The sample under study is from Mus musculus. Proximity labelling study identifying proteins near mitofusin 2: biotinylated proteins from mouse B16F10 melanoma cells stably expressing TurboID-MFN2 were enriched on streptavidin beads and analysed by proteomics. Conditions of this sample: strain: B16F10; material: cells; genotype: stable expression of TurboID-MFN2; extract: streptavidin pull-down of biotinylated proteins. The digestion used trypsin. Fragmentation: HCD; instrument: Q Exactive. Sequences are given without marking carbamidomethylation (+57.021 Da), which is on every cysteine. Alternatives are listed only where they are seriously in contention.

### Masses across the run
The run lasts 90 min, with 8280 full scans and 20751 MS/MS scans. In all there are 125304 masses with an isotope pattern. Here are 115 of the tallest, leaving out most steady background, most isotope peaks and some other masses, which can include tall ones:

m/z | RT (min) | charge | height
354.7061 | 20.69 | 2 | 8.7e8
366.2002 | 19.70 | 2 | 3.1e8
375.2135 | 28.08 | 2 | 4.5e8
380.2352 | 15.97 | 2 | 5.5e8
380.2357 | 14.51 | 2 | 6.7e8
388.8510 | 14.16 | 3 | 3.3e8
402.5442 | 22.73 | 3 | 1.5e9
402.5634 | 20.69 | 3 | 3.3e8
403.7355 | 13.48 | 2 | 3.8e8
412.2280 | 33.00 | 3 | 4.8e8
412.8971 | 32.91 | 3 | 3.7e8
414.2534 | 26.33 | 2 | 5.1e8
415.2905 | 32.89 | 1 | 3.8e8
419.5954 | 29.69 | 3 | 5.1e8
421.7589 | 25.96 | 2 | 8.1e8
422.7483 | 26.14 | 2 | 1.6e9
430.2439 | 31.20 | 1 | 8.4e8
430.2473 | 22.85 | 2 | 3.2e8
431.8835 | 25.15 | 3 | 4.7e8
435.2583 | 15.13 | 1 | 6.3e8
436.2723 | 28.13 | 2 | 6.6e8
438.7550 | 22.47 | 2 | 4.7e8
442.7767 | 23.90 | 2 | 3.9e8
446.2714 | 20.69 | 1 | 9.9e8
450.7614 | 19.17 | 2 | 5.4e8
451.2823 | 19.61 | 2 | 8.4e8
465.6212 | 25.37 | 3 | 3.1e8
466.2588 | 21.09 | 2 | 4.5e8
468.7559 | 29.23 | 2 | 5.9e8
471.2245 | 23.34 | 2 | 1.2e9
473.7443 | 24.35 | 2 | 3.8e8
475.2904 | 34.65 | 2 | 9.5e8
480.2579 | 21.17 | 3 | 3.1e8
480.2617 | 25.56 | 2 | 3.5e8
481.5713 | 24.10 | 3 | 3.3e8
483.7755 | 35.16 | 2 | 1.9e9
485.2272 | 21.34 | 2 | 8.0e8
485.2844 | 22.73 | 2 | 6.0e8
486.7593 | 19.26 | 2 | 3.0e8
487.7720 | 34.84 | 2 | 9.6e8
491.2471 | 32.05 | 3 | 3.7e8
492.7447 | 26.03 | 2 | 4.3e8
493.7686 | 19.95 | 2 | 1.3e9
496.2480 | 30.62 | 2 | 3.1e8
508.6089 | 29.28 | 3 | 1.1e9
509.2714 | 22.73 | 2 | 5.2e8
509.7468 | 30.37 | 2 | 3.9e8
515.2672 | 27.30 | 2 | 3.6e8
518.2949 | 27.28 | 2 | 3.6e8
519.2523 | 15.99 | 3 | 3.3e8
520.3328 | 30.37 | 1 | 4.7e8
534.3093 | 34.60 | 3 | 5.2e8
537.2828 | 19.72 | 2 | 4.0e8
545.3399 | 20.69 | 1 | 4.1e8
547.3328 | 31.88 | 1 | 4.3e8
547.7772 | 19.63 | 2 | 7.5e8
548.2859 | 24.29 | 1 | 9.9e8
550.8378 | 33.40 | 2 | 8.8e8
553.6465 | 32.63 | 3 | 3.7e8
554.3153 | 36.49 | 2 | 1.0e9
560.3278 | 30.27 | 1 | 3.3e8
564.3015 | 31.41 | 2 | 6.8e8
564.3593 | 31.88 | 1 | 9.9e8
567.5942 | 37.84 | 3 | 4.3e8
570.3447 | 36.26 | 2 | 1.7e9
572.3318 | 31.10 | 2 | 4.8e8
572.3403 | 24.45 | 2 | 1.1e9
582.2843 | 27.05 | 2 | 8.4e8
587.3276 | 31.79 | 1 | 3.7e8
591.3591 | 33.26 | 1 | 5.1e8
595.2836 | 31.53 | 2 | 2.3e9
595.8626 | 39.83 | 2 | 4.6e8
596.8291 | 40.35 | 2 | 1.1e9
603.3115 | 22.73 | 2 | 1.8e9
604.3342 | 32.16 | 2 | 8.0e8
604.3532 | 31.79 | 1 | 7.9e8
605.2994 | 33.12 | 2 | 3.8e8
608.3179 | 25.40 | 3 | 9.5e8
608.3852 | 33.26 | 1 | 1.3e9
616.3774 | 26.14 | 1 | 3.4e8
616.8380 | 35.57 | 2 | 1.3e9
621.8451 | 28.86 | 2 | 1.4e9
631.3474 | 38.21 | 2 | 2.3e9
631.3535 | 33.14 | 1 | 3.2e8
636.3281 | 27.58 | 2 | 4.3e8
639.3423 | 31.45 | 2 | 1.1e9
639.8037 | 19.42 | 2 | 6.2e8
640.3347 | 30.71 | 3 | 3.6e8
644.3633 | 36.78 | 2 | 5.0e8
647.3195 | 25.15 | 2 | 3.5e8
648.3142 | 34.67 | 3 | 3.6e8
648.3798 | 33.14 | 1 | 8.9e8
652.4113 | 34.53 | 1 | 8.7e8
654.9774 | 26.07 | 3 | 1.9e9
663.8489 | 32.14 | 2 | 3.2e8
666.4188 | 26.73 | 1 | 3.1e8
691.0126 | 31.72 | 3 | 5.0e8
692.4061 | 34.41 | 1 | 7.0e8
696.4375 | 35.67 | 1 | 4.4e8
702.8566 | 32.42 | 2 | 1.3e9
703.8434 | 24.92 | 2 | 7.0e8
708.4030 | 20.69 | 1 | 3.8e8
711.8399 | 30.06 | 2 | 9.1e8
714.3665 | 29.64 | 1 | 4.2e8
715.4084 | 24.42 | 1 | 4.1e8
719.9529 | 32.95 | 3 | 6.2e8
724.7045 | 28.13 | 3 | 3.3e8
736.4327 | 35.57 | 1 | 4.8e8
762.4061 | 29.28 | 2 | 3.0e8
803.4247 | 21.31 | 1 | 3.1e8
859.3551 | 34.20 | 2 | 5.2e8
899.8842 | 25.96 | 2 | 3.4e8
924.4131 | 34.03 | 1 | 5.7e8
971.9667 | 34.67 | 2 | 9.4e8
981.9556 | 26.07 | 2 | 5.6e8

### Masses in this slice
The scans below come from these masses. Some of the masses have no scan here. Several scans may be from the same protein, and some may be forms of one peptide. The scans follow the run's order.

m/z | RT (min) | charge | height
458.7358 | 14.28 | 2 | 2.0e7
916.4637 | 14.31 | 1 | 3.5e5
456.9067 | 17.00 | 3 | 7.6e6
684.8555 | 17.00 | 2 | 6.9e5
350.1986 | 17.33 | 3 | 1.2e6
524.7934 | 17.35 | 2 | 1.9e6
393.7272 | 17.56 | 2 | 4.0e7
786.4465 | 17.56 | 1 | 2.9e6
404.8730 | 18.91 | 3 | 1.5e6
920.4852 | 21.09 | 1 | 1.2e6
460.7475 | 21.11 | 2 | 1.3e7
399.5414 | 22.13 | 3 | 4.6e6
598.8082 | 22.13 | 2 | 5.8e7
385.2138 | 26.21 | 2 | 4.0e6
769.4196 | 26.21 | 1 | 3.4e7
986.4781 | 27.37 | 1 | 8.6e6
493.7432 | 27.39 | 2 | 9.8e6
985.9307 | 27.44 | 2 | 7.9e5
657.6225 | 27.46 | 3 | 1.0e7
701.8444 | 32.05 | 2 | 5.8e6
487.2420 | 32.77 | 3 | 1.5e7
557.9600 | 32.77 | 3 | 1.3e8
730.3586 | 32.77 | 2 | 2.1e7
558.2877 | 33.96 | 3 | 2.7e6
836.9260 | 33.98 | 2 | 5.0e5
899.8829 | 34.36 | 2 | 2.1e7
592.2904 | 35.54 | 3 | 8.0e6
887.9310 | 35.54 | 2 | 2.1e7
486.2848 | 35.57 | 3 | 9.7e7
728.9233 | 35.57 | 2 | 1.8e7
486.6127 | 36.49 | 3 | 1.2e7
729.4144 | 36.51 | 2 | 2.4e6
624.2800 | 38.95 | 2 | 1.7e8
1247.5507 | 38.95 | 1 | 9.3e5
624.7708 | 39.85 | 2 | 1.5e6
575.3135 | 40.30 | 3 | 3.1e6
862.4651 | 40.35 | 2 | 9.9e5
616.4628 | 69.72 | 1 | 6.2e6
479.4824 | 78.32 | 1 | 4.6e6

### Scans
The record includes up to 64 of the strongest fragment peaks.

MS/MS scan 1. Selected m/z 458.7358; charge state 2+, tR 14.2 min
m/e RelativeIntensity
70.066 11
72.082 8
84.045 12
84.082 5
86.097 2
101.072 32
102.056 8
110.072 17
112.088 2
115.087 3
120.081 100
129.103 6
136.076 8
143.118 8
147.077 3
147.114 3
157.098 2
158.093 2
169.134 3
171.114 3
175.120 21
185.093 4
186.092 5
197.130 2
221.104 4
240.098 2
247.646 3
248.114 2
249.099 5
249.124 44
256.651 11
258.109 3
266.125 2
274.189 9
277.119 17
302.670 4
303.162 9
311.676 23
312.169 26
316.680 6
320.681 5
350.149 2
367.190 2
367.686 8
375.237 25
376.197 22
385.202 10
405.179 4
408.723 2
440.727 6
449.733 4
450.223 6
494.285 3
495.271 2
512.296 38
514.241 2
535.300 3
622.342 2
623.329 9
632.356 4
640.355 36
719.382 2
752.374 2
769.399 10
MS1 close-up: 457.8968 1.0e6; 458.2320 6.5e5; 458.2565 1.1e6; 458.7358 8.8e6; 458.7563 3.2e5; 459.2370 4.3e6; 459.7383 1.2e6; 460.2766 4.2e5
Interpreted peaks: y1 175.120, y2 274.189, y3 375.237, y4 512.296, y4 2+ 256.651, y5 640.355, y5 2+ 320.681, y6 769.399, y6 2+ 385.202, b2 277.119, b3 405.179, y1-NH3 158.093, y4-H2O 494.285, y4-NH3 495.271, y4-H2O 2+ 247.646, y5-H2O 622.342, y5-NH3 623.329, y5-H2O 2+ 311.676, y5-NH3 2+ 312.169, y6-NH3 752.374, y6-H2O 2+ 376.197, a2 249.124, precursor-H2O 2+ 449.733, precursor-NH3 2+ 450.223, internal EQ-H2O 240.098, internal EQ 258.109, internal QH 266.125, immonium V 72.082, immonium E-H2O 84.045, immonium Q 101.072, immonium E 102.056, immonium H 110.072, immonium R-NH3 112.088, immonium F 120.081
Call: FEQHTVR (secure)

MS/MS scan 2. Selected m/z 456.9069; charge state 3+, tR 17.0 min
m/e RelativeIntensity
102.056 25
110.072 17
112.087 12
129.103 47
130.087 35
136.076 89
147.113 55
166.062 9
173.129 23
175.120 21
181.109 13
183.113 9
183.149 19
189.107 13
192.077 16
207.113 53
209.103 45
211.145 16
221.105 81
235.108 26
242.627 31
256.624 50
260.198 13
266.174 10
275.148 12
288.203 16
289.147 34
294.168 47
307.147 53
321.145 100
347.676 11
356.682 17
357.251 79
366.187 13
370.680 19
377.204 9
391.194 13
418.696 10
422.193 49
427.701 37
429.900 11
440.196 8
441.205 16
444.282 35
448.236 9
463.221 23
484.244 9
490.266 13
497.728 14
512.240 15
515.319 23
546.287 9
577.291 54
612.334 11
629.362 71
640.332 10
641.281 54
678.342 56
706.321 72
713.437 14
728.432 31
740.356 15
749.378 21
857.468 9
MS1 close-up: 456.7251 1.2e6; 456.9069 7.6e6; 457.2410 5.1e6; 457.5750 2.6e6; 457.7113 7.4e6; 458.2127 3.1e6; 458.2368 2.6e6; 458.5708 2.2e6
Interpreted peaks: y1 147.113, y2 260.198, y3 357.251, y4 444.282, y5 515.319, y6 629.362, y7 728.432, y8 857.468, b2 294.168, b3 441.205, b3 2+ 221.105, b4 512.240, b4 2+ 256.624, b5 641.281, b5 2+ 321.145, b6 740.356, b6 2+ 370.680, b7 2+ 427.701, b8 2+ 463.221, y1-H2O 129.103, y1-NH3 130.087, y6-NH3 612.334, b3-CH4SO 377.204, b7-H2O 2+ 418.696, b9-H2O 2+ 497.728, a2 266.174, a4 484.244, internal PL-CO 183.149, internal PL 211.145, immonium E 102.056, immonium H 110.072, immonium R-NH3 112.087
Call: RHM[Oxidation]AEVNASPLK (secure)

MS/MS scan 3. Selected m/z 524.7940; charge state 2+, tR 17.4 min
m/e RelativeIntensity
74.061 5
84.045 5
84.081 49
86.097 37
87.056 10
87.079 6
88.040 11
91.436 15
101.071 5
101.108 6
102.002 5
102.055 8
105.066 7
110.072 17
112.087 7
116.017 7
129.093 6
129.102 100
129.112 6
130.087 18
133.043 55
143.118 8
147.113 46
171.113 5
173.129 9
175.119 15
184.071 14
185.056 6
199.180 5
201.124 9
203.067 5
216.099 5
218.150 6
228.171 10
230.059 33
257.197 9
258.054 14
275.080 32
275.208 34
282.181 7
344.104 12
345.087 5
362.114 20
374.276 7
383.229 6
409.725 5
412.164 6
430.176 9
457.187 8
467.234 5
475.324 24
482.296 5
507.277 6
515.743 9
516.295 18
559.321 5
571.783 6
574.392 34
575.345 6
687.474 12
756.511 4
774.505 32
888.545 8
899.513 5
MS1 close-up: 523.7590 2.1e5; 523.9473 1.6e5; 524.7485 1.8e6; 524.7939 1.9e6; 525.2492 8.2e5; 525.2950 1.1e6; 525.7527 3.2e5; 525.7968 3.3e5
Interpreted peaks: y1 147.113, y2 275.208, y3 374.276, y4 475.324, y5 574.392, y6 687.474, y7 774.505, y8 888.545, b2 275.080, b3 362.114, y1-H2O 129.102, y1-NH3 130.087, y2-H2O 257.197, b2-NH3 258.054, b3-H2O 344.104, b3-NH3 345.087, b4-H2O 457.187, a1 133.043, internal SI-CO 173.129, internal SI 201.124, internal VK 228.171, immonium T 74.061, immonium K-NH3 84.081, immonium L/I 86.097, immonium N 87.056, immonium K 101.108
Call: CNSIVTVKK (secure)

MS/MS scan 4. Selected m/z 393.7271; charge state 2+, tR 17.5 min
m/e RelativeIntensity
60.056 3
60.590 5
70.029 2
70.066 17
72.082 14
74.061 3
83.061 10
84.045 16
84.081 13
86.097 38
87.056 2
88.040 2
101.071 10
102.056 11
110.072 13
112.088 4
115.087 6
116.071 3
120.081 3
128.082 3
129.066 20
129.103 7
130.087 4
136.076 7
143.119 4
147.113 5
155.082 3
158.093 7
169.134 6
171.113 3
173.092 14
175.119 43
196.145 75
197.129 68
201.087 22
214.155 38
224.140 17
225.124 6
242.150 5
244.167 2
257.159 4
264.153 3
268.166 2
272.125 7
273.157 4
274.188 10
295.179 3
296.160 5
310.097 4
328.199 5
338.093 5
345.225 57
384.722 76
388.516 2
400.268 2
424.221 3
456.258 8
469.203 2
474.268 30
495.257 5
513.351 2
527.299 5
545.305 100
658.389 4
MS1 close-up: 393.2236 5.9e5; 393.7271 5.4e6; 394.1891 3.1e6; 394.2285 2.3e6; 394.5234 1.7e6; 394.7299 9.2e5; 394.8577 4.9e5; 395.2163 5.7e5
Interpreted peaks: y1 175.119, y2 274.188, y3 345.225, y4 474.268, y5 545.305, y5 2+ 273.157, y6 658.389, b2 242.150, y1-NH3 158.093, y2-NH3 257.159, y3-NH3 328.199, y4-H2O 456.258, y5-H2O 527.299, y5-H2O 2+ 264.153, b2-H2O 224.140, b2-NH3 225.124, b3-H2O 295.179, b3-NH3 296.160, b4-H2O 424.221, b5-H2O 495.257, a1 101.071, a2 214.155, precursor-H2O 2+ 384.722, internal AV-CO 143.119, internal AV 171.113, internal AE-CO 173.092, internal AE 201.087, internal AEA 272.125, immonium V 72.082, immonium E-H2O 84.045, immonium L/I 86.097, immonium E 102.056, immonium R-NH3 112.088
Call: QIAEAVR (secure)

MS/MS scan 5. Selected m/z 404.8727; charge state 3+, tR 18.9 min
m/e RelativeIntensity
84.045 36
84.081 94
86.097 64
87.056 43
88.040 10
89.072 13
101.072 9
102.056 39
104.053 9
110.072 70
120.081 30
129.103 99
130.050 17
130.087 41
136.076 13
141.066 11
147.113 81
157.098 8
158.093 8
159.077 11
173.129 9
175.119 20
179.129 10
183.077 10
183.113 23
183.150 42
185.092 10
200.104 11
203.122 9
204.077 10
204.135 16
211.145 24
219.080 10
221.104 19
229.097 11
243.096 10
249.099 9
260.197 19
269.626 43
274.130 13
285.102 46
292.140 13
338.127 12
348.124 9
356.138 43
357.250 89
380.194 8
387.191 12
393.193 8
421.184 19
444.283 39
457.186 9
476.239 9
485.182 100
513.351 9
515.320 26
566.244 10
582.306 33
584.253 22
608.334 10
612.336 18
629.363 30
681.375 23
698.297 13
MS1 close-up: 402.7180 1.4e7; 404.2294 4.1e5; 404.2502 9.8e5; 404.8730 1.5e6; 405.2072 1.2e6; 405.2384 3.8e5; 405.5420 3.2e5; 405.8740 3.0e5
Relative to scan 2, this peptide measures about 156.10 Da lighter. Recurring here: scan 2's y1, y2, y3, y4, y5 and y6. Shifted by that mass, divided by the ion's charge: scan 2's b3 to 285.102 (b2 here), b4 to 356.138 (b3 here), b5 to 485.182 (b4 here), b5 2+ to 243.096 (b4 2+ here), b6 to 584.253 (b5 here).
Interpreted peaks: y1 147.113, y2 260.197, y3 357.250, y3 2+ 179.129, y4 444.283, y5 515.320, y6 629.363, b2 285.102, b3 356.138, b4 485.182, b4 2+ 243.096, b5 584.253, b6 698.297, y1-H2O 129.103, y1-NH3 130.087, y6-NH3 612.336, b2-CH4SO 221.104, b3-CH4SO 292.140, b3-H2O 338.127, b4-CH4SO 421.184, b5-H2O 566.244, a4 457.186, internal AS-H2O 141.066, internal SP-CO 157.098, internal AS 159.077, internal PL-CO 183.150, internal SP 185.092, internal PL 211.145, internal M[Oxidation]A 219.080, internal M[Oxidation]AE 348.124, immonium E-H2O 84.045, immonium K-NH3 84.081, immonium L/I 86.097, immonium N 87.056, immonium E 102.056, immonium M 104.053, immonium H 110.072
Call: HM[Oxidation]AEVNASPLK (secure)

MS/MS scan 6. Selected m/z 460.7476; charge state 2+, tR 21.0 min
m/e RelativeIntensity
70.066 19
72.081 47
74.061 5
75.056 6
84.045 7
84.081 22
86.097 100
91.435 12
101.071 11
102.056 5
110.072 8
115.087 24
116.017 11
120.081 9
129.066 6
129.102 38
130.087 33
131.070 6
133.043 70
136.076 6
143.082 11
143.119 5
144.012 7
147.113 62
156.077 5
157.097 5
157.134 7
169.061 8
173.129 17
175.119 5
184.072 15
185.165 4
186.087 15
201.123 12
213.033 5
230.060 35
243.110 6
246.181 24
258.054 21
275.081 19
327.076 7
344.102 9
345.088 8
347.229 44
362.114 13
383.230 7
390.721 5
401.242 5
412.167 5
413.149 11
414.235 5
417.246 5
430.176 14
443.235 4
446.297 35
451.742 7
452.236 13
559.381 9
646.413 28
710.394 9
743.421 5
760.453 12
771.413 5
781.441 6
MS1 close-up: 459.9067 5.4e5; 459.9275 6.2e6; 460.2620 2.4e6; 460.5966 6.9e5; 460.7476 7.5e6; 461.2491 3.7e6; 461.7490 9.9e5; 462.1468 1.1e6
Relative to scan 3, the neutral mass is about 128.09 Da lighter. Shared peaks include scan 3's b2, b3 and y1. Shifted by that mass: scan 3's y3 to 246.181 (y2 here), y4 to 347.229 (y3 here), y5 to 446.297 (y4 here), y6 to 559.381 (y5 here), y7 to 646.413 (y6 here).
Interpreted peaks: y1 147.113, y2 246.181, y3 347.229, y4 446.297, y5 559.381, y6 646.413, y7 760.453, b2 275.081, b3 362.114, y1-H2O 129.102, y1-NH3 130.087, b2-NH3 258.054, b3-H2O 344.102, b3-NH3 345.088, a1 133.043, precursor-H2O 2+ 451.742, precursor-NH3 2+ 452.236, internal SI-CO 173.129, internal SI 201.123, internal SIVT 401.242, internal NSIV 414.235, immonium V 72.081, immonium T 74.061, immonium K-NH3 84.081, immonium L/I 86.097
Call: CNSIVTVK (secure)

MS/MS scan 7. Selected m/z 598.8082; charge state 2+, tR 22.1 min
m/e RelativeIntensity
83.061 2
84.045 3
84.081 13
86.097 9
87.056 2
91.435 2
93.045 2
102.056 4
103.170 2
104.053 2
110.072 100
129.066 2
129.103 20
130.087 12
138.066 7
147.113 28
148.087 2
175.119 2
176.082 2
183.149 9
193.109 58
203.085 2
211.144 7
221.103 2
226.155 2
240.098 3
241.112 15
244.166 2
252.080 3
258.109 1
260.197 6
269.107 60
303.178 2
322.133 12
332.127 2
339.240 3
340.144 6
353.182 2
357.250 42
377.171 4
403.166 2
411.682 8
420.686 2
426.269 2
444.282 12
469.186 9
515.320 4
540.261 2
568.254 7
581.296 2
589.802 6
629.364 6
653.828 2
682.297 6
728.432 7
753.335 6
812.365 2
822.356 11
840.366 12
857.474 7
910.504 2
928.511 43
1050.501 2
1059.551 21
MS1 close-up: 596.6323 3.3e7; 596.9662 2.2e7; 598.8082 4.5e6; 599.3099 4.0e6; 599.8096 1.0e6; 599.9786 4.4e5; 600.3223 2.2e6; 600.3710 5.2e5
Compared with scan 5, this peptide measures about 15.99 Da lighter. The peaks in common include scan 5's y1, y2, y3, y4, y5 and y6. Shifted by that mass: that scan's b2 to 269.107, b3 to 340.144, b4 to 469.186, b5 to 568.254, b6 to 682.297.
Interpreted peaks: y1 147.113, y2 260.197, y3 357.250, y4 444.282, y5 515.320, y6 629.364, y7 728.432, y8 857.474, y9 928.511, y10 1059.551, b2 269.107, b3 340.144, b4 469.186, b5 568.254, b6 682.297, b7 753.335, b7 2+ 377.171, b8 840.366, b8 2+ 420.686, b10 1050.501, y1-H2O 129.103, y1-NH3 130.087, y3-H2O 339.240, y4-H2O 426.269, y9-H2O 910.504, b3-H2O 322.133, b8-H2O 822.356, b8-H2O 2+ 411.682, a2 241.112, a5 540.261, precursor-H2O 2+ 589.802, internal PL-CO 183.149, internal MA 203.085, internal PL 211.144, internal MAE 332.127, immonium E-H2O 84.045, immonium K-NH3 84.081, immonium L/I 86.097, immonium N 87.056, immonium E 102.056, immonium M 104.053, immonium H 110.072
Call: HMAEVNASPLK (secure)

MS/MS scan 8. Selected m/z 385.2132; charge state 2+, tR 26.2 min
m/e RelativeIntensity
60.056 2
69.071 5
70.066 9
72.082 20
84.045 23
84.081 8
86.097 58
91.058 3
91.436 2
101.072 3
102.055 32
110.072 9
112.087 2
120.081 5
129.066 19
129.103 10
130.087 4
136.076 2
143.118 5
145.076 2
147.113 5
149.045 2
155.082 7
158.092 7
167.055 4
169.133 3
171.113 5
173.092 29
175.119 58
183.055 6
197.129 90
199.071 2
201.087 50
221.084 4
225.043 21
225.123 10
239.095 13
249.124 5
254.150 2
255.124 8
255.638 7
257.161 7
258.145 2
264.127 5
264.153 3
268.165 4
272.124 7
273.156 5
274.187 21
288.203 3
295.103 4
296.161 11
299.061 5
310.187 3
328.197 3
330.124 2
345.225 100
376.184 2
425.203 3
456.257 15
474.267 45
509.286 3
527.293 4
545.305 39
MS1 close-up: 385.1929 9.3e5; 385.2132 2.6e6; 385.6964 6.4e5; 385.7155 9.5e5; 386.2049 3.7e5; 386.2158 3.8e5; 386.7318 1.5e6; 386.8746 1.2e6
Compared with scan 4, the neutral mass is about 17.03 Da lighter. Recurring here: that scan's y1, y2, y3, y4, y5 and y5 2+. Shifted by that mass: scan 4's b2 to 225.123.
Interpreted peaks: y1 175.119, y2 274.187, y3 345.225, y4 474.267, y5 545.305, y5 2+ 273.156, b2 225.123, b3 296.161, b4 425.203, y1-NH3 158.092, y2-NH3 257.161, y3-NH3 328.197, y4-H2O 456.257, y5-H2O 527.293, y5-H2O 2+ 264.153, a1 84.045, a2 197.129, a3 268.165, internal AV-CO 143.118, internal AV 171.113, internal AE-CO 173.092, internal AE 201.087, internal AEA 272.124, immonium V 72.082, immonium L/I 86.097, immonium Q 101.072, immonium E 102.055, immonium R-NH3 112.087
Call: [Gln->pyro-Glu]-QIAEAVR (secure)

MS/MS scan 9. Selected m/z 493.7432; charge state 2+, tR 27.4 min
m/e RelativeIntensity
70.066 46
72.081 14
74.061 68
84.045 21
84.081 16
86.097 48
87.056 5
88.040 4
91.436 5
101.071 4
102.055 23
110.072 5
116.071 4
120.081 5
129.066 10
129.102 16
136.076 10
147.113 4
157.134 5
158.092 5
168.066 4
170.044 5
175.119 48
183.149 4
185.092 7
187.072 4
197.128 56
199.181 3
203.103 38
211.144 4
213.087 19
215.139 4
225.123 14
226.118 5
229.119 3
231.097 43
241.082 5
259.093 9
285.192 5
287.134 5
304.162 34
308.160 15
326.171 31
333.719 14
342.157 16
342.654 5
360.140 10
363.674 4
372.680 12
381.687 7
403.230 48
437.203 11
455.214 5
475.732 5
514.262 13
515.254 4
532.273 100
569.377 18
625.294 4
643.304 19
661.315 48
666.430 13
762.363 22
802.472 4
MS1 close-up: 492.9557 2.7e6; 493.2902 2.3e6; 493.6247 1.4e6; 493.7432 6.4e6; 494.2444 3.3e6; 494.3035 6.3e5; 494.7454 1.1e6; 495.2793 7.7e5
Interpreted peaks: y1 175.119, y2 304.162, y3 403.230, y4 532.273, y5 661.315, y6 762.363, y6 2+ 381.687, b2 225.123, b3 326.171, b4 455.214, y1-NH3 158.092, y2-NH3 287.134, y4-H2O 514.262, y5-H2O 643.304, y6-H2O 2+ 372.680, b3-H2O 308.160, b4-H2O 437.203, a1 84.045, a2 197.128, internal TE-CO 203.103, internal TE-H2O 213.087, internal IT 215.139, internal EV 229.119, internal TE 231.097, internal EE-H2O 241.082, internal EE 259.093, internal TEE 360.140, immonium V 72.081, immonium T 74.061, immonium L/I 86.097, immonium Q 101.071, immonium E 102.055
Call: [Gln->pyro-Glu]-QITEEVER (secure)

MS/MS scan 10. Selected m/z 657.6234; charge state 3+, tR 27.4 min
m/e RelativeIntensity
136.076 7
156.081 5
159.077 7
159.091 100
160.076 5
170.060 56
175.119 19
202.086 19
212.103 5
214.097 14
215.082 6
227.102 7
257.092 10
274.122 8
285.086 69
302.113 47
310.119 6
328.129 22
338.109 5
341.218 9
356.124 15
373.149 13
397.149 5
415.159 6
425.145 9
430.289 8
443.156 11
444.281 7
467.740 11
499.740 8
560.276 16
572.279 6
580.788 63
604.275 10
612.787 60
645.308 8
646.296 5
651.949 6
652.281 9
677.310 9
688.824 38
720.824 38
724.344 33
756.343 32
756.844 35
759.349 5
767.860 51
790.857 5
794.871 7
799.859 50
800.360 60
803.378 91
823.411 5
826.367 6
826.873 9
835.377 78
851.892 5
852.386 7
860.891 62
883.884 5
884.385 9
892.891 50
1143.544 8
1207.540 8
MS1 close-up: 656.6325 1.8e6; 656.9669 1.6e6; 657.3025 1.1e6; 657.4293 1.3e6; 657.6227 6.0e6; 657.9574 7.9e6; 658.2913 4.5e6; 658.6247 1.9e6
Interpreted peaks: y1 175.119, y3 430.289, y7 2+ 499.740, y9 2+ 612.787, y10 2+ 677.310, y11 2+ 720.824, y12 2+ 756.343, y13 2+ 799.859, y14 2+ 835.377, y15 2+ 892.891, b2 302.113, b3 373.149, y7-CH4SO 2+ 467.740, y9-NH3 1207.540, y9-CH4SO 2+ 580.788, y9-NH3 2+ 604.275, y10-CH4SO 2+ 645.308, y11-CH4SO 2+ 688.824, y12-CH4SO 2+ 724.344, y13-CH4SO 2+ 767.860, y13-H2O 2+ 790.857, y14-CH4SO 2+ 803.378, y14-H2O 2+ 826.367, y15-CH4SO 2+ 860.891, y15-H2O 2+ 883.884, y15-NH3 2+ 884.385, a2 274.122, precursor-NH3 3+ 651.949, internal AS 159.077, internal EP 227.102, immonium Y 136.076, immonium W 159.091, precursor-NH3 3+ isotope 652.281, y12 2+ isotope 756.844, y13 2+ isotope 800.360, y14-H2O 2+ isotope 826.873
Call: WDASASEPEYM[Oxidation]EEVRR (secure)

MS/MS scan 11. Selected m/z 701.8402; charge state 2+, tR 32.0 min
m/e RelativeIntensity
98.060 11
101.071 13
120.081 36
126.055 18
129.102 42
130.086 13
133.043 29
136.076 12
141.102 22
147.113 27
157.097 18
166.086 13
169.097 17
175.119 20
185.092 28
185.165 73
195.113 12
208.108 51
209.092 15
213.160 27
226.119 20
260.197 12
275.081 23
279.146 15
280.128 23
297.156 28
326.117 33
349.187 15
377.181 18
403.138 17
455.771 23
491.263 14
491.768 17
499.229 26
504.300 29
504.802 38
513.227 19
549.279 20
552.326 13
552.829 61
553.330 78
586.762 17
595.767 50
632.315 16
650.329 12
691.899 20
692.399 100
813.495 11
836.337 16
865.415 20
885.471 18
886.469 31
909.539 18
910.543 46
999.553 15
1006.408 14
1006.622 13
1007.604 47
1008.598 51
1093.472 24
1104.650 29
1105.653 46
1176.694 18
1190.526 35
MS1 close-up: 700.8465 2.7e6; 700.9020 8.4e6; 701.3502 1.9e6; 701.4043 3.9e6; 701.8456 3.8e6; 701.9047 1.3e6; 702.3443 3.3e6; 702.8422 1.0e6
Interpreted peaks: y1 166.086, y2 326.117, y7 836.337, y10 1093.472, y11 1190.526, y11 2+ 595.767, b2 213.160, y11-H2O 2+ 586.762, a2 185.165, immonium F 120.081, immonium C(cam) 133.043
Call: VLPSGIGHTTNCF (favoured)

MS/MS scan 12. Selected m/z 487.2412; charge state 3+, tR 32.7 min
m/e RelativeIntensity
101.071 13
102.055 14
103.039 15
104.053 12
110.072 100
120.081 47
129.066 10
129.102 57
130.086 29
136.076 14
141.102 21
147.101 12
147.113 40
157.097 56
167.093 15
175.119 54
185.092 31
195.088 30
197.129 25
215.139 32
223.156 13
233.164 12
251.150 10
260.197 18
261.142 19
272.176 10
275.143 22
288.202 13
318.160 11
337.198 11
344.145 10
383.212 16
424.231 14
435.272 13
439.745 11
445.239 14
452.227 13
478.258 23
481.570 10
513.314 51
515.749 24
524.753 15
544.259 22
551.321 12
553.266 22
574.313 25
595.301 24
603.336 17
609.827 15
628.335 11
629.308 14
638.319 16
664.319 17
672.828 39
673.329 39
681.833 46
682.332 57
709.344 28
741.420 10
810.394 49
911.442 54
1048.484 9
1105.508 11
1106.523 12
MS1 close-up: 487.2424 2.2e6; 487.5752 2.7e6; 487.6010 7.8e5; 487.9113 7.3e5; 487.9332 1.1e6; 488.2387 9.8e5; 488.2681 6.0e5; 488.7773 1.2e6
Interpreted peaks: y1 175.119, y2 288.202, y3 435.272, y4 595.301, y5 709.344, y6 810.394, y7 911.442, y8 2+ 524.753, y9 2+ 553.266, y11 2+ 638.319, y12 2+ 681.833, b2 185.092, b6 2+ 275.143, y8-H2O 2+ 515.749, y9-H2O 2+ 544.259, y11-H2O 2+ 629.308, y12-H2O 2+ 672.828, a2 157.097, precursor-NH3 3+ 481.570, internal GH-CO 167.093, internal GH 195.088, immonium H 110.072, immonium F 120.081, y12-H2O 2+ isotope 673.329, y12 2+ isotope 682.332
Call: PSGIGHTTNCFLR (secure)

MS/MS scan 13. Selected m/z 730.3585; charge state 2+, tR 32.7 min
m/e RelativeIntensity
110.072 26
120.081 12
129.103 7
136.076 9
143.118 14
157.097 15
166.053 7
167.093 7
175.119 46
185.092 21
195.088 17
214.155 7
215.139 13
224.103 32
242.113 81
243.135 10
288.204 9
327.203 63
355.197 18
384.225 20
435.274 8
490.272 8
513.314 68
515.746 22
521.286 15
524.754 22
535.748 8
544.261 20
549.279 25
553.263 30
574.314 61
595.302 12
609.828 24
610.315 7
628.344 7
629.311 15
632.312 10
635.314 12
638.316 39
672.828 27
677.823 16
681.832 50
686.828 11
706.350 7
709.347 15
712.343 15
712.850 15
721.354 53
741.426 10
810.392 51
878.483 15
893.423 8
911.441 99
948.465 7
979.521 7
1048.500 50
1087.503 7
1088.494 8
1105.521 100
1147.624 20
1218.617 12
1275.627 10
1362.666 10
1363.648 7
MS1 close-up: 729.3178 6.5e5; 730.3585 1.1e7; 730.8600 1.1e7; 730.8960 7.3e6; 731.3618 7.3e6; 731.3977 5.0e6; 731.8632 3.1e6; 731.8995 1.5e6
The same neutral mass as scan 12, at another charge and at about the same time. Shared peaks include that scan's y4, y5, y6, y7, y8 2+, y9 2+, y11 2+ and y12 2+.
Interpreted peaks: y1 175.119, y2 288.204, y3 435.274, y4 595.302, y5 709.347, y6 810.392, y7 911.441, y8 1048.500, y8 2+ 524.754, y9 1105.521, y9 2+ 553.263, y11 1275.627, y11 2+ 638.316, y12 1362.666, y12 2+ 681.832, b2 185.092, b3 242.113, b4 355.197, b6 549.279, y7-H2O 893.423, y8-H2O 2+ 515.746, y9-H2O 1087.503, y9-NH3 1088.494, y9-H2O 2+ 544.261, y11-H2O 2+ 629.311, y12-H2O 2+ 672.828, b3-H2O 224.103, b7-H2O 632.312, a2 157.097, a4 327.203, a6 521.286, precursor-H2O 2+ 721.354, internal GH-CO 167.093, internal GH 195.088, immonium H 110.072, immonium F 120.081
Call: PSGIGHTTNCFLR (secure)

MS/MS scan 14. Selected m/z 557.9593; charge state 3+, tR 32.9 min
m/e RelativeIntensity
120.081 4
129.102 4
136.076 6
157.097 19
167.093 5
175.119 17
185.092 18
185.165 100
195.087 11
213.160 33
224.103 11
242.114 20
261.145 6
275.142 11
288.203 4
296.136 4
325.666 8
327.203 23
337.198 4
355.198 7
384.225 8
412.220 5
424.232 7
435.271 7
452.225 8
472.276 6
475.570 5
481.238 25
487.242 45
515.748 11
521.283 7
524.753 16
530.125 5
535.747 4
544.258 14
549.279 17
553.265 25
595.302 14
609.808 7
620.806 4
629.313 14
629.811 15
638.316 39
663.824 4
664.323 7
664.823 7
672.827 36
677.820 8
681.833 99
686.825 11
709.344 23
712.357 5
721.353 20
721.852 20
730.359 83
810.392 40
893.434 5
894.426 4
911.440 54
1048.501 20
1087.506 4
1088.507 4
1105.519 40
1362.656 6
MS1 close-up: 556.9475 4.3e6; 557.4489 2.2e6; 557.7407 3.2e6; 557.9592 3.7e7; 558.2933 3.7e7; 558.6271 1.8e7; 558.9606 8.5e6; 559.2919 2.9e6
Compared with scan 13, this peptide measures about 212.15 Da heavier. The two peak together, so the shorter may have broken off the longer in the ion source. Shared peaks include that scan's y7, y8, y8 2+, y9, y9 2+, y11 2+, y12 and y12 2+.
Interpreted peaks: y1 175.119, y2 288.203, y3 435.271, y4 595.302, y5 709.344, y6 810.392, y7 911.440, y8 1048.501, y8 2+ 524.753, y9 1105.519, y9 2+ 553.265, y10 2+ 609.808, y11 2+ 638.316, y12 1362.656, y12 2+ 681.833, y13 2+ 730.359, y13 3+ 487.242, b2 213.160, y7-H2O 893.434, y8-H2O 2+ 515.748, y9-H2O 1087.506, y9-H2O 2+ 544.258, y11-H2O 2+ 629.313, y12-H2O 2+ 672.827, y13-H2O 2+ 721.353, y13-NH3 2+ 721.852, a2 185.165, internal PS-CO 157.097, internal GH-CO 167.093, internal PS 185.092, internal GH 195.087, internal PSG-H2O 224.103, internal PSG 242.114, internal GHT 296.136, internal LPSG 355.198, internal PSGIG 412.220, internal PSGIGH 549.279, immonium F 120.081, y11-H2O 2+ isotope 629.811, y9-H2O isotope 1088.507
Call: VLPSGIGHTTNCFLR (secure)

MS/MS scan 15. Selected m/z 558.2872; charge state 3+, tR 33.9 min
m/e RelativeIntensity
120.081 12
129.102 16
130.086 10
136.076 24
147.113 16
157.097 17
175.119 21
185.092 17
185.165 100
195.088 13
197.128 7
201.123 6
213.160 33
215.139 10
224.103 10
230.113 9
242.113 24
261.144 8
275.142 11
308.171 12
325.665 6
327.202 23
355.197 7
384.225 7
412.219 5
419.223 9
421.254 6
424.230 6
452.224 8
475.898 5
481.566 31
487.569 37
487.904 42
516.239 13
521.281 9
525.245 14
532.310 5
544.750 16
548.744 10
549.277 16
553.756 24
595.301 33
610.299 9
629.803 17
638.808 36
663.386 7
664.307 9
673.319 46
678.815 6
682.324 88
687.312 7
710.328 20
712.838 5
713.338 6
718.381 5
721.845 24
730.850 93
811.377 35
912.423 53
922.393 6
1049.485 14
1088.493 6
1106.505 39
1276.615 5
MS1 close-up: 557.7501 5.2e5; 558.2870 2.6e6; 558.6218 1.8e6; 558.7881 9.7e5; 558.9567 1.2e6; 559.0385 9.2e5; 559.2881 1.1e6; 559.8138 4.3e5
Relative to scan 14, the neutral mass is about 0.98 Da heavier. Shared peaks include scan 14's b2, y1 and y4. Shifted by that mass, divided by the ion's charge: that scan's y5 to 710.328, y6 to 811.377, y7 to 912.423, y8 to 1049.485, y8 2+ to 525.245.
Interpreted peaks: y1 175.119, y4 595.301, y5 710.328, y6 811.377, y7 912.423, y8 1049.485, y8 2+ 525.245, y9 1106.505, y9 2+ 553.756, y10 2+ 610.299, y11 1276.615, y11 2+ 638.808, y12 2+ 682.324, y13 2+ 730.850, y13 3+ 487.569, b2 213.160, y8-H2O 2+ 516.239, y9-H2O 1088.493, y9-H2O 2+ 544.750, y11-H2O 2+ 629.803, y12-H2O 2+ 673.319, y13-H2O 2+ 721.845, a2 185.165, internal PS-CO 157.097, internal PS 185.092, internal GH 195.088, internal PSG-H2O 224.103, internal PSG 242.113, internal IGH 308.171, internal LPSG 355.197, internal PSGIG 412.219, internal PSGIGH 549.277, immonium F 120.081, y13 3+ isotope 487.904
Call: VLPSGIGHTTN[Deamidated]CFLR (secure)

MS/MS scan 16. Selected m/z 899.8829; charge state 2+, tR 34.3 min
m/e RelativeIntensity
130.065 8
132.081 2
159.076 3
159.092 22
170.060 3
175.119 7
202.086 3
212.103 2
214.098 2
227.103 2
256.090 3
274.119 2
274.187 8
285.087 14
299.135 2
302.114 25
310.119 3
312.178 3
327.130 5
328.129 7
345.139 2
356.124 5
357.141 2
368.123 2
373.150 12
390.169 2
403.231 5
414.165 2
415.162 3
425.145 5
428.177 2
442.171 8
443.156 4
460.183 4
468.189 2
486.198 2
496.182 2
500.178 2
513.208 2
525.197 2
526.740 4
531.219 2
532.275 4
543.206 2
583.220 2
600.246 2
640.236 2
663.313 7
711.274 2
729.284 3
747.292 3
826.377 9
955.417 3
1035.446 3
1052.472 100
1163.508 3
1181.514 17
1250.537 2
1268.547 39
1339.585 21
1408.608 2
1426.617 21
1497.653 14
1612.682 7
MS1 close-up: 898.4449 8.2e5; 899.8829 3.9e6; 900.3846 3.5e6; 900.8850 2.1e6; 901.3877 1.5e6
Relative to scan 10, this peptide measures about 172.10 Da lighter. Recurring here: scan 10's b2, b3 and y1. Moved by the same mass, divided by the ion's charge: scan 10's y9 2+ to 526.740 (y8 2+ here).
Interpreted peaks: y1 175.119, y2 274.187, y3 403.231, y4 532.275, y5 663.313, y6 826.377, y7 955.417, y8 1052.472, y8 2+ 526.740, y9 1181.514, y10 1268.547, y11 1339.585, y12 1426.617, y13 1497.653, y14 1612.682, b2 302.114, b3 373.150, b4 460.183, b5 531.219, b7 747.292, y8-NH3 1035.446, y9-H2O 1163.508, y10-H2O 1250.537, y12-H2O 1408.608, b4-H2O 442.171, b5-H2O 513.208, b6-H2O 600.246, b7-H2O 729.284, a2 274.119, internal AS 159.076, internal EP 227.103, internal DASA 345.139, internal PEY 390.169, immonium W 159.092
Call: WDASASEPEYMEEVR (secure)

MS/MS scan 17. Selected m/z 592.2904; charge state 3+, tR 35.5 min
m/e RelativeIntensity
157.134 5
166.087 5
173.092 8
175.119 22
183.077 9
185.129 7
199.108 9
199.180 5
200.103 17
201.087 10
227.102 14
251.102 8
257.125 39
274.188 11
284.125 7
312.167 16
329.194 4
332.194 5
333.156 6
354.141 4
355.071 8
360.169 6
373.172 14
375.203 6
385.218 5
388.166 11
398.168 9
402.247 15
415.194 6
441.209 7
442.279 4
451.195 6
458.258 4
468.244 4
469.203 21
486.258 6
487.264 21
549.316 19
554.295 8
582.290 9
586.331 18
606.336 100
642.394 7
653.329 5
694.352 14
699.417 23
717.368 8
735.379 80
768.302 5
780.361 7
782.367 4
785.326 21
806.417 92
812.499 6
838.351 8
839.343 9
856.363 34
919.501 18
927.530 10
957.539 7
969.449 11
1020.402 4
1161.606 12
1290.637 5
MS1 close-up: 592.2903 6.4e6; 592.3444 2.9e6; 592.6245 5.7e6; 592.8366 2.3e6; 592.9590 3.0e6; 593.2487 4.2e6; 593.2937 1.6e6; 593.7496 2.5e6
Interpreted peaks: y1 175.119, y2 274.188, y3 402.247, y4 549.316, y5 606.336, y6 735.379, y7 806.417, y8 919.501, y12 1161.606, y13 1290.637, y14 2+ 694.352, b2 200.103, b3 257.125, b4 388.166, b9 785.326, b10 856.363, b11 969.449, y3-NH3 385.218, y6-H2O 717.368, y9-NH3 2+ 487.264, b2-NH3 183.077, b9-NH3 768.302, b10-H2O 838.351, b10-NH3 839.343, a4 360.169, internal AL-CO 157.134, internal AE-CO 173.092, internal AL 185.129, internal PE-CO 199.108, internal AE 201.087, internal PE 227.102, internal PEG 284.125, internal GFQ 333.156, internal FQV 375.203, internal PEGGG 398.168, internal PEGGGA 469.203
Call: AQGMPEGGGALAEGFQVR (secure)

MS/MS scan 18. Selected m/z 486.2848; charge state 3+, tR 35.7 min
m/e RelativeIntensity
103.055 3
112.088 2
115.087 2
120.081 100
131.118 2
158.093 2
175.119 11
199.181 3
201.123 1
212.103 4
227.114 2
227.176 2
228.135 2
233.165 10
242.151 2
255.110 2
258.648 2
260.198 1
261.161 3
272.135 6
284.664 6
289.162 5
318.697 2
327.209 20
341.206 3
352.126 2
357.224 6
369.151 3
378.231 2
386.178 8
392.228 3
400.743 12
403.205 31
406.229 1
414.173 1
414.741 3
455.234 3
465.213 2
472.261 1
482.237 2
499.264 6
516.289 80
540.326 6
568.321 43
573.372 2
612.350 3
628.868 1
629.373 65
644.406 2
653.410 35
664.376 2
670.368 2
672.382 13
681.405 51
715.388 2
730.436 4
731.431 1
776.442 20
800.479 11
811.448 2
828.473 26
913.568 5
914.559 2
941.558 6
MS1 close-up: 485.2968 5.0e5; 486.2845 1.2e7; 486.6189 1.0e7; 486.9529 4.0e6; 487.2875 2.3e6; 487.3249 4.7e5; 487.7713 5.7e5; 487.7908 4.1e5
Interpreted peaks: y1 175.119, y2 289.162, y3 403.205, y4 516.289, y4 2+ 258.648, y5 629.373, y6 776.442, y10 2+ 628.868, y11 2+ 672.382, b2 201.123, b3 357.224, b5 568.321, b5 2+ 284.664, b6 681.405, b6 2+ 341.206, b7 828.473, b7 2+ 414.741, b8 941.558, y1-NH3 158.093, y2-NH3 272.135, y3-NH3 386.178, y4-NH3 499.264, y5-NH3 612.350, b6-NH3 664.376, b7-NH3 811.448, b7-NH3 2+ 406.229, a5 540.326, a6 653.410, a7 800.479, a8 913.568, internal IL-CO 199.181, internal PN 212.103, internal IL 227.176, internal NI 228.135, internal IF-CO 233.165, internal IF 261.161, internal SRPN 455.234, immonium R-NH3 112.088, immonium F 120.081
Call: LSRPNIFILNNR (secure)

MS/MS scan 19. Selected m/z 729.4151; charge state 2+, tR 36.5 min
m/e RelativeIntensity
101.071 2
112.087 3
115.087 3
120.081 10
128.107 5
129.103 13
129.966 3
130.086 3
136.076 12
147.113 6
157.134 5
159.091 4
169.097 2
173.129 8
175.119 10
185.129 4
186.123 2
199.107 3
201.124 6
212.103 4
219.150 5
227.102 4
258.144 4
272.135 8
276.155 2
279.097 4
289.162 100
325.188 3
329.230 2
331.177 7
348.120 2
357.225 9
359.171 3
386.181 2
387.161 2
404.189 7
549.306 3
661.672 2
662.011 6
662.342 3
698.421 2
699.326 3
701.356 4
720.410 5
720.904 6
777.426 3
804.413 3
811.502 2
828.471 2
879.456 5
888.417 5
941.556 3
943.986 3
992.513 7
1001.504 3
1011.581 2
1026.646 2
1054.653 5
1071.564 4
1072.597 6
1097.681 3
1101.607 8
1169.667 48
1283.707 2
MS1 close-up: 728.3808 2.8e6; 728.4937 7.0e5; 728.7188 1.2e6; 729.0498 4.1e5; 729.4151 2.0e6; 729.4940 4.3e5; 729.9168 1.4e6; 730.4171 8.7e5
Compared with scan 18, this peptide measures about 0.98 Da heavier. Shared peaks include scan 18's b2, b3, b7, b8, y1 and y2. Moved by the same mass: scan 18's y3 to 404.189, y6 to 777.426.
Interpreted peaks: y1 175.119, y2 289.162, y3 404.189, y6 777.426, y9 1101.607, b2 201.124, b3 357.225, b7 828.471, b8 941.556, b10 1169.667, b11 1283.707, y2-NH3 272.135, y3-H2O 386.181, y3-NH3 387.161, a2 173.129, a3 329.230, precursor-H2O 2+ 720.410, precursor-NH3 2+ 720.904, internal PN 212.103, internal PNI 325.188, internal PNIFIL 698.421, immonium R-NH3 112.087, immonium F 120.081
Call: LSRPNIFILN[Deamidated]NR (secure)

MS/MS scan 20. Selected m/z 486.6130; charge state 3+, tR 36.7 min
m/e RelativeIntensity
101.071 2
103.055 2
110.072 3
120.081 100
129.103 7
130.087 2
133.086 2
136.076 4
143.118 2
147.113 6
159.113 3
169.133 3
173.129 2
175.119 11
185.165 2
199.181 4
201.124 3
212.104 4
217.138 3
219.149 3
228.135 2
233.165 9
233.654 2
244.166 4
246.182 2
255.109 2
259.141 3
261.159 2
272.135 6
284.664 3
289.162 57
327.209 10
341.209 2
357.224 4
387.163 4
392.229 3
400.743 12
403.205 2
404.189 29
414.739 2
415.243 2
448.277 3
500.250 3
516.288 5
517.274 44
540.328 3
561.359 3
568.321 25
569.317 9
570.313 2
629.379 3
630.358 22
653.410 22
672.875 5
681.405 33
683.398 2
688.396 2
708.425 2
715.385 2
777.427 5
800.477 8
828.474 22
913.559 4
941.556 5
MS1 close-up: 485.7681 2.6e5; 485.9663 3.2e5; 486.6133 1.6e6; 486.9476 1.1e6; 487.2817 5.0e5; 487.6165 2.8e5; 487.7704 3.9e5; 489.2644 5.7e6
The same neutral mass as scan 19, in a different charge state and at about the same time. Recurring here: that scan's b2, b3, b7, b8, y1, y2, y3 and y6.
Interpreted peaks: y1 175.119, y2 289.162, y3 404.189, y4 517.274, y4 2+ 259.141, y5 630.358, y6 777.427, y11 2+ 672.875, b2 201.124, b3 357.224, b5 568.321, b5 2+ 284.664, b6 681.405, b6 2+ 341.209, b7 828.474, b7 2+ 414.739, b8 941.556, y2-NH3 272.135, y3-NH3 387.163, y4-NH3 500.250, a2 173.129, a5 540.328, a6 653.410, a7 800.477, a8 913.559, internal PN 212.104, internal NI 228.135, internal IF-CO 233.165, internal IF 261.159, immonium F 120.081
Call: LSRPNIFILN[Deamidated]NR (secure)

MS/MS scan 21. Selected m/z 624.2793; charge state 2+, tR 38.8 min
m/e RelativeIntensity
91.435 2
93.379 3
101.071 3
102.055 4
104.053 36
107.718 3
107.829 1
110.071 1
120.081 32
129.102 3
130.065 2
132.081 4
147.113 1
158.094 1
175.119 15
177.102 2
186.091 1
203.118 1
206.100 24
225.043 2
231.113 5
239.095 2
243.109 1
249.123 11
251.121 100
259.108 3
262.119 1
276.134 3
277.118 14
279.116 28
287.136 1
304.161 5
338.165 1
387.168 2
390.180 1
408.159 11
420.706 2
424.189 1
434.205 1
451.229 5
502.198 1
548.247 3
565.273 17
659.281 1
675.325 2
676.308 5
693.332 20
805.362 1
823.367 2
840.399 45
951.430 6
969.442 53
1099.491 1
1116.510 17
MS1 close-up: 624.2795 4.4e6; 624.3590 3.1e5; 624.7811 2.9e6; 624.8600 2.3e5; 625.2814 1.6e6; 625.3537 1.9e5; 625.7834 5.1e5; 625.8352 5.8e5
Interpreted peaks: y1 175.119, y2 304.161, y3 451.229, y4 565.273, y5 693.332, y6 840.399, y6 2+ 420.706, y7 969.442, y8 1116.510, b2 279.116, b3 408.159, y1-NH3 158.094, y2-NH3 287.136, y3-NH3 434.205, y4-NH3 548.247, y5-H2O 675.325, y5-NH3 676.308, y5-H2O 2+ 338.165, y6-NH3 823.367, y7-H2O 951.430, y8-NH3 1099.491, a2 251.121, internal QN 243.109, internal FE-CO 249.123, internal FE-H2O 259.108, internal NF 262.119, internal FQ 276.134, internal FE 277.118, internal FQN 390.180, internal FEF 424.189, immonium Q 101.071, immonium E 102.055, immonium M 104.053, immonium F 120.081
Call: MFEFQNFER (secure)

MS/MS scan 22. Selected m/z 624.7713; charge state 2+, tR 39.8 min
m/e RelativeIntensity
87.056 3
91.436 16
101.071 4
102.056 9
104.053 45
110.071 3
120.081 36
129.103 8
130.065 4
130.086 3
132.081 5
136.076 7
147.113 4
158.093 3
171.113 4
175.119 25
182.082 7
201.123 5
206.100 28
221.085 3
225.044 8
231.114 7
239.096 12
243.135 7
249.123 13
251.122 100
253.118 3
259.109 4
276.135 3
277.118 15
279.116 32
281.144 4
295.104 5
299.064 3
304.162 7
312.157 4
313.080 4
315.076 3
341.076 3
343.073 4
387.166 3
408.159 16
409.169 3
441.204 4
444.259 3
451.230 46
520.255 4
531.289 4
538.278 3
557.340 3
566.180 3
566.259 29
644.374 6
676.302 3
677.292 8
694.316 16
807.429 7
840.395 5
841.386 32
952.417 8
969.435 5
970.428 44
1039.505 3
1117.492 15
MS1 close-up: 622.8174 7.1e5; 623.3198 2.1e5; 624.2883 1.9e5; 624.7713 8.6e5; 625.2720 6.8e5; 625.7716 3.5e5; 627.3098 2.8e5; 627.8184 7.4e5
Relative to scan 21, this peptide measures about 0.98 Da heavier. Shared peaks include that scan's b2, b3, y1, y2 and y3. Shifted by that mass: scan 21's y4 to 566.259, y5 to 694.316, y6 to 841.386, y7 to 970.428, y8 to 1117.492.
Interpreted peaks: y1 175.119, y2 304.162, y3 451.230, y4 566.259, y5 694.316, y6 841.386, y7 970.428, y8 1117.492, b2 279.116, b3 408.159, y1-NH3 158.093, y5-H2O 676.302, y5-NH3 677.292, y7-H2O 952.417, a2 251.122, internal FE-CO 249.123, internal FE-H2O 259.109, internal FQ 276.135, internal FE 277.118, immonium Q 101.071, immonium E 102.056, immonium M 104.053, immonium F 120.081
Call: MFEFQN[Deamidated]FER (secure)

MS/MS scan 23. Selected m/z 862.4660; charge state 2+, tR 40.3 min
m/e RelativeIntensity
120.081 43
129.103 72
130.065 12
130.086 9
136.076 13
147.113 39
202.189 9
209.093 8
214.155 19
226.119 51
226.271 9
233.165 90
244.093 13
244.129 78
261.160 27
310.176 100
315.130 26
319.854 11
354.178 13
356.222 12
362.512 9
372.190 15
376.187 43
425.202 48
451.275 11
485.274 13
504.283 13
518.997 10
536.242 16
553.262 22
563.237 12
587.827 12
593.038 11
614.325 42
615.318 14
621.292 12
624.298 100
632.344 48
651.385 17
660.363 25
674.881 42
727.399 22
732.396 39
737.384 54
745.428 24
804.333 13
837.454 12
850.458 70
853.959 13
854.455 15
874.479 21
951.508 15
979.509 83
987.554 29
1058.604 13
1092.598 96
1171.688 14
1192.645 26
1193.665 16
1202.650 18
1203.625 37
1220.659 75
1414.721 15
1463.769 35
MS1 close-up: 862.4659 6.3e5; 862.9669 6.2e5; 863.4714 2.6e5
Interpreted peaks: y1 147.113, y2 310.176, y3 425.202, y4 553.262, y5 624.298, y6 737.384, y7 850.458, y8 979.509, y9 1092.598, y10 1220.659, y11 2+ 674.881, y12 1463.769, y12 2+ 732.396, b2 261.160, b3 376.187, b4 504.283, b5 632.344, b6 745.428, b7 874.479, b8 987.554, b10 1171.688, y1-H2O 129.103, y1-NH3 130.086, y4-NH3 536.242, y10-H2O 1202.650, y10-NH3 1203.625, b5-H2O 614.325, b5-NH3 615.318, b8-H2O 2+ 485.274, a2 233.165, precursor-NH3 2+ 853.959, internal QD 244.093, internal DK 244.129, internal AQD 315.130, internal DKQ 372.190, immonium F 120.081, immonium Y 136.076, precursor-NH3 2+ isotope 854.455
Call: FIDKQLELLAQDYK (secure)

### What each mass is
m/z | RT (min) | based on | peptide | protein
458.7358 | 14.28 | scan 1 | FEQHTVR | Mfn2
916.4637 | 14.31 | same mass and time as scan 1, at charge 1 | FEQHTVR | Mfn2
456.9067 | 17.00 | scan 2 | RHM[Oxidation]AEVNASPLK | Mfn2
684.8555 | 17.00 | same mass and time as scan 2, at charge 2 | RHM[Oxidation]AEVNASPLK | Mfn2
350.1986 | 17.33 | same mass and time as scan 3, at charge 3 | CNSIVTVKK | Mfn2
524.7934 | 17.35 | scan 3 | CNSIVTVKK | Mfn2
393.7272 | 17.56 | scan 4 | QIAEAVR | Mfn2 (or a close relative)
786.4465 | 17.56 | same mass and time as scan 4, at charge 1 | QIAEAVR | Mfn2 (or a close relative)
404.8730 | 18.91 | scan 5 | HM[Oxidation]AEVNASPLK | Mfn2
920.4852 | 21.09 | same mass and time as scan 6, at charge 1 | CNSIVTVK | Mfn2
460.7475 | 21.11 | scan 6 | CNSIVTVK | Mfn2
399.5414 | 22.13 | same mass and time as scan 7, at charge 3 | HMAEVNASPLK | Mfn2
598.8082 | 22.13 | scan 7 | HMAEVNASPLK | Mfn2
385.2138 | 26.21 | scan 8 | [Gln->pyro-Glu]-QIAEAVR | Mfn2 (or a close relative)
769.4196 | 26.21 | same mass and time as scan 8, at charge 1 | [Gln->pyro-Glu]-QIAEAVR | Mfn2 (or a close relative)
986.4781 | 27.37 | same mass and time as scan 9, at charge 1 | [Gln->pyro-Glu]-QITEEVER | Mfn2
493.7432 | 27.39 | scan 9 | [Gln->pyro-Glu]-QITEEVER | Mfn2
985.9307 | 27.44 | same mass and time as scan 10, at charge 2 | WDASASEPEYM[Oxidation]EEVRR | Mfn2
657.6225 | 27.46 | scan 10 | WDASASEPEYM[Oxidation]EEVRR | Mfn2
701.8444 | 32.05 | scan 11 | VLPSGIGHTTNCF (uncertain) | Mfn2 (or a close relative), if the peptide is right
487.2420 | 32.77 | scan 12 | PSGIGHTTNCFLR | Mfn2
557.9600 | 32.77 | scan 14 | VLPSGIGHTTNCFLR | Mfn2
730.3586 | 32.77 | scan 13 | PSGIGHTTNCFLR | Mfn2
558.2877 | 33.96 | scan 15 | VLPSGIGHTTN[Deamidated]CFLR | Mfn2
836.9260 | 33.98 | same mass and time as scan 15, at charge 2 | VLPSGIGHTTN[Deamidated]CFLR | Mfn2
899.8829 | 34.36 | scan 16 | WDASASEPEYMEEVR | Mfn2
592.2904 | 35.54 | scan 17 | AQGMPEGGGALAEGFQVR | Mfn2
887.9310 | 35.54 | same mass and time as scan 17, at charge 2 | AQGMPEGGGALAEGFQVR | Mfn2
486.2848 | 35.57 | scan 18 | LSRPNIFILNNR | Mfn2
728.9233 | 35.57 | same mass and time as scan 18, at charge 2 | LSRPNIFILNNR | Mfn2
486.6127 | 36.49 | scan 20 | LSRPNIFILN[Deamidated]NR | Mfn2
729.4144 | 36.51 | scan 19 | LSRPNIFILN[Deamidated]NR | Mfn2
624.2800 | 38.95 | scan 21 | MFEFQNFER | Mfn2
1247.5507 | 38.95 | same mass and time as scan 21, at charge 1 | MFEFQNFER | Mfn2
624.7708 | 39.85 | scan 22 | MFEFQN[Deamidated]FER | Mfn2
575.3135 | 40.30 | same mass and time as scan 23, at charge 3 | FIDKQLELLAQDYK | Mfn2
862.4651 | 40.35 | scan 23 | FIDKQLELLAQDYK | Mfn2
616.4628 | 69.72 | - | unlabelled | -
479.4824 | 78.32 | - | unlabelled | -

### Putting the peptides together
- Scans 1, 2, 3, 4, 5, 6, 7, 8, 9, 10, 12, 13, 14, 15, 16, 17, 18, 19, 20, 21, 22 and 23: 15 peptides of Mitofusin-2 (Mfn2, Q80U63). These scans cover residues 8-16, 19-30, 121-135, 248-275, 317-343, 358-364, 367-373, 403-416 and 421-428 of its 757 residues. 1 of the peptides could also come from a close relative. Scan 11 may belong here too.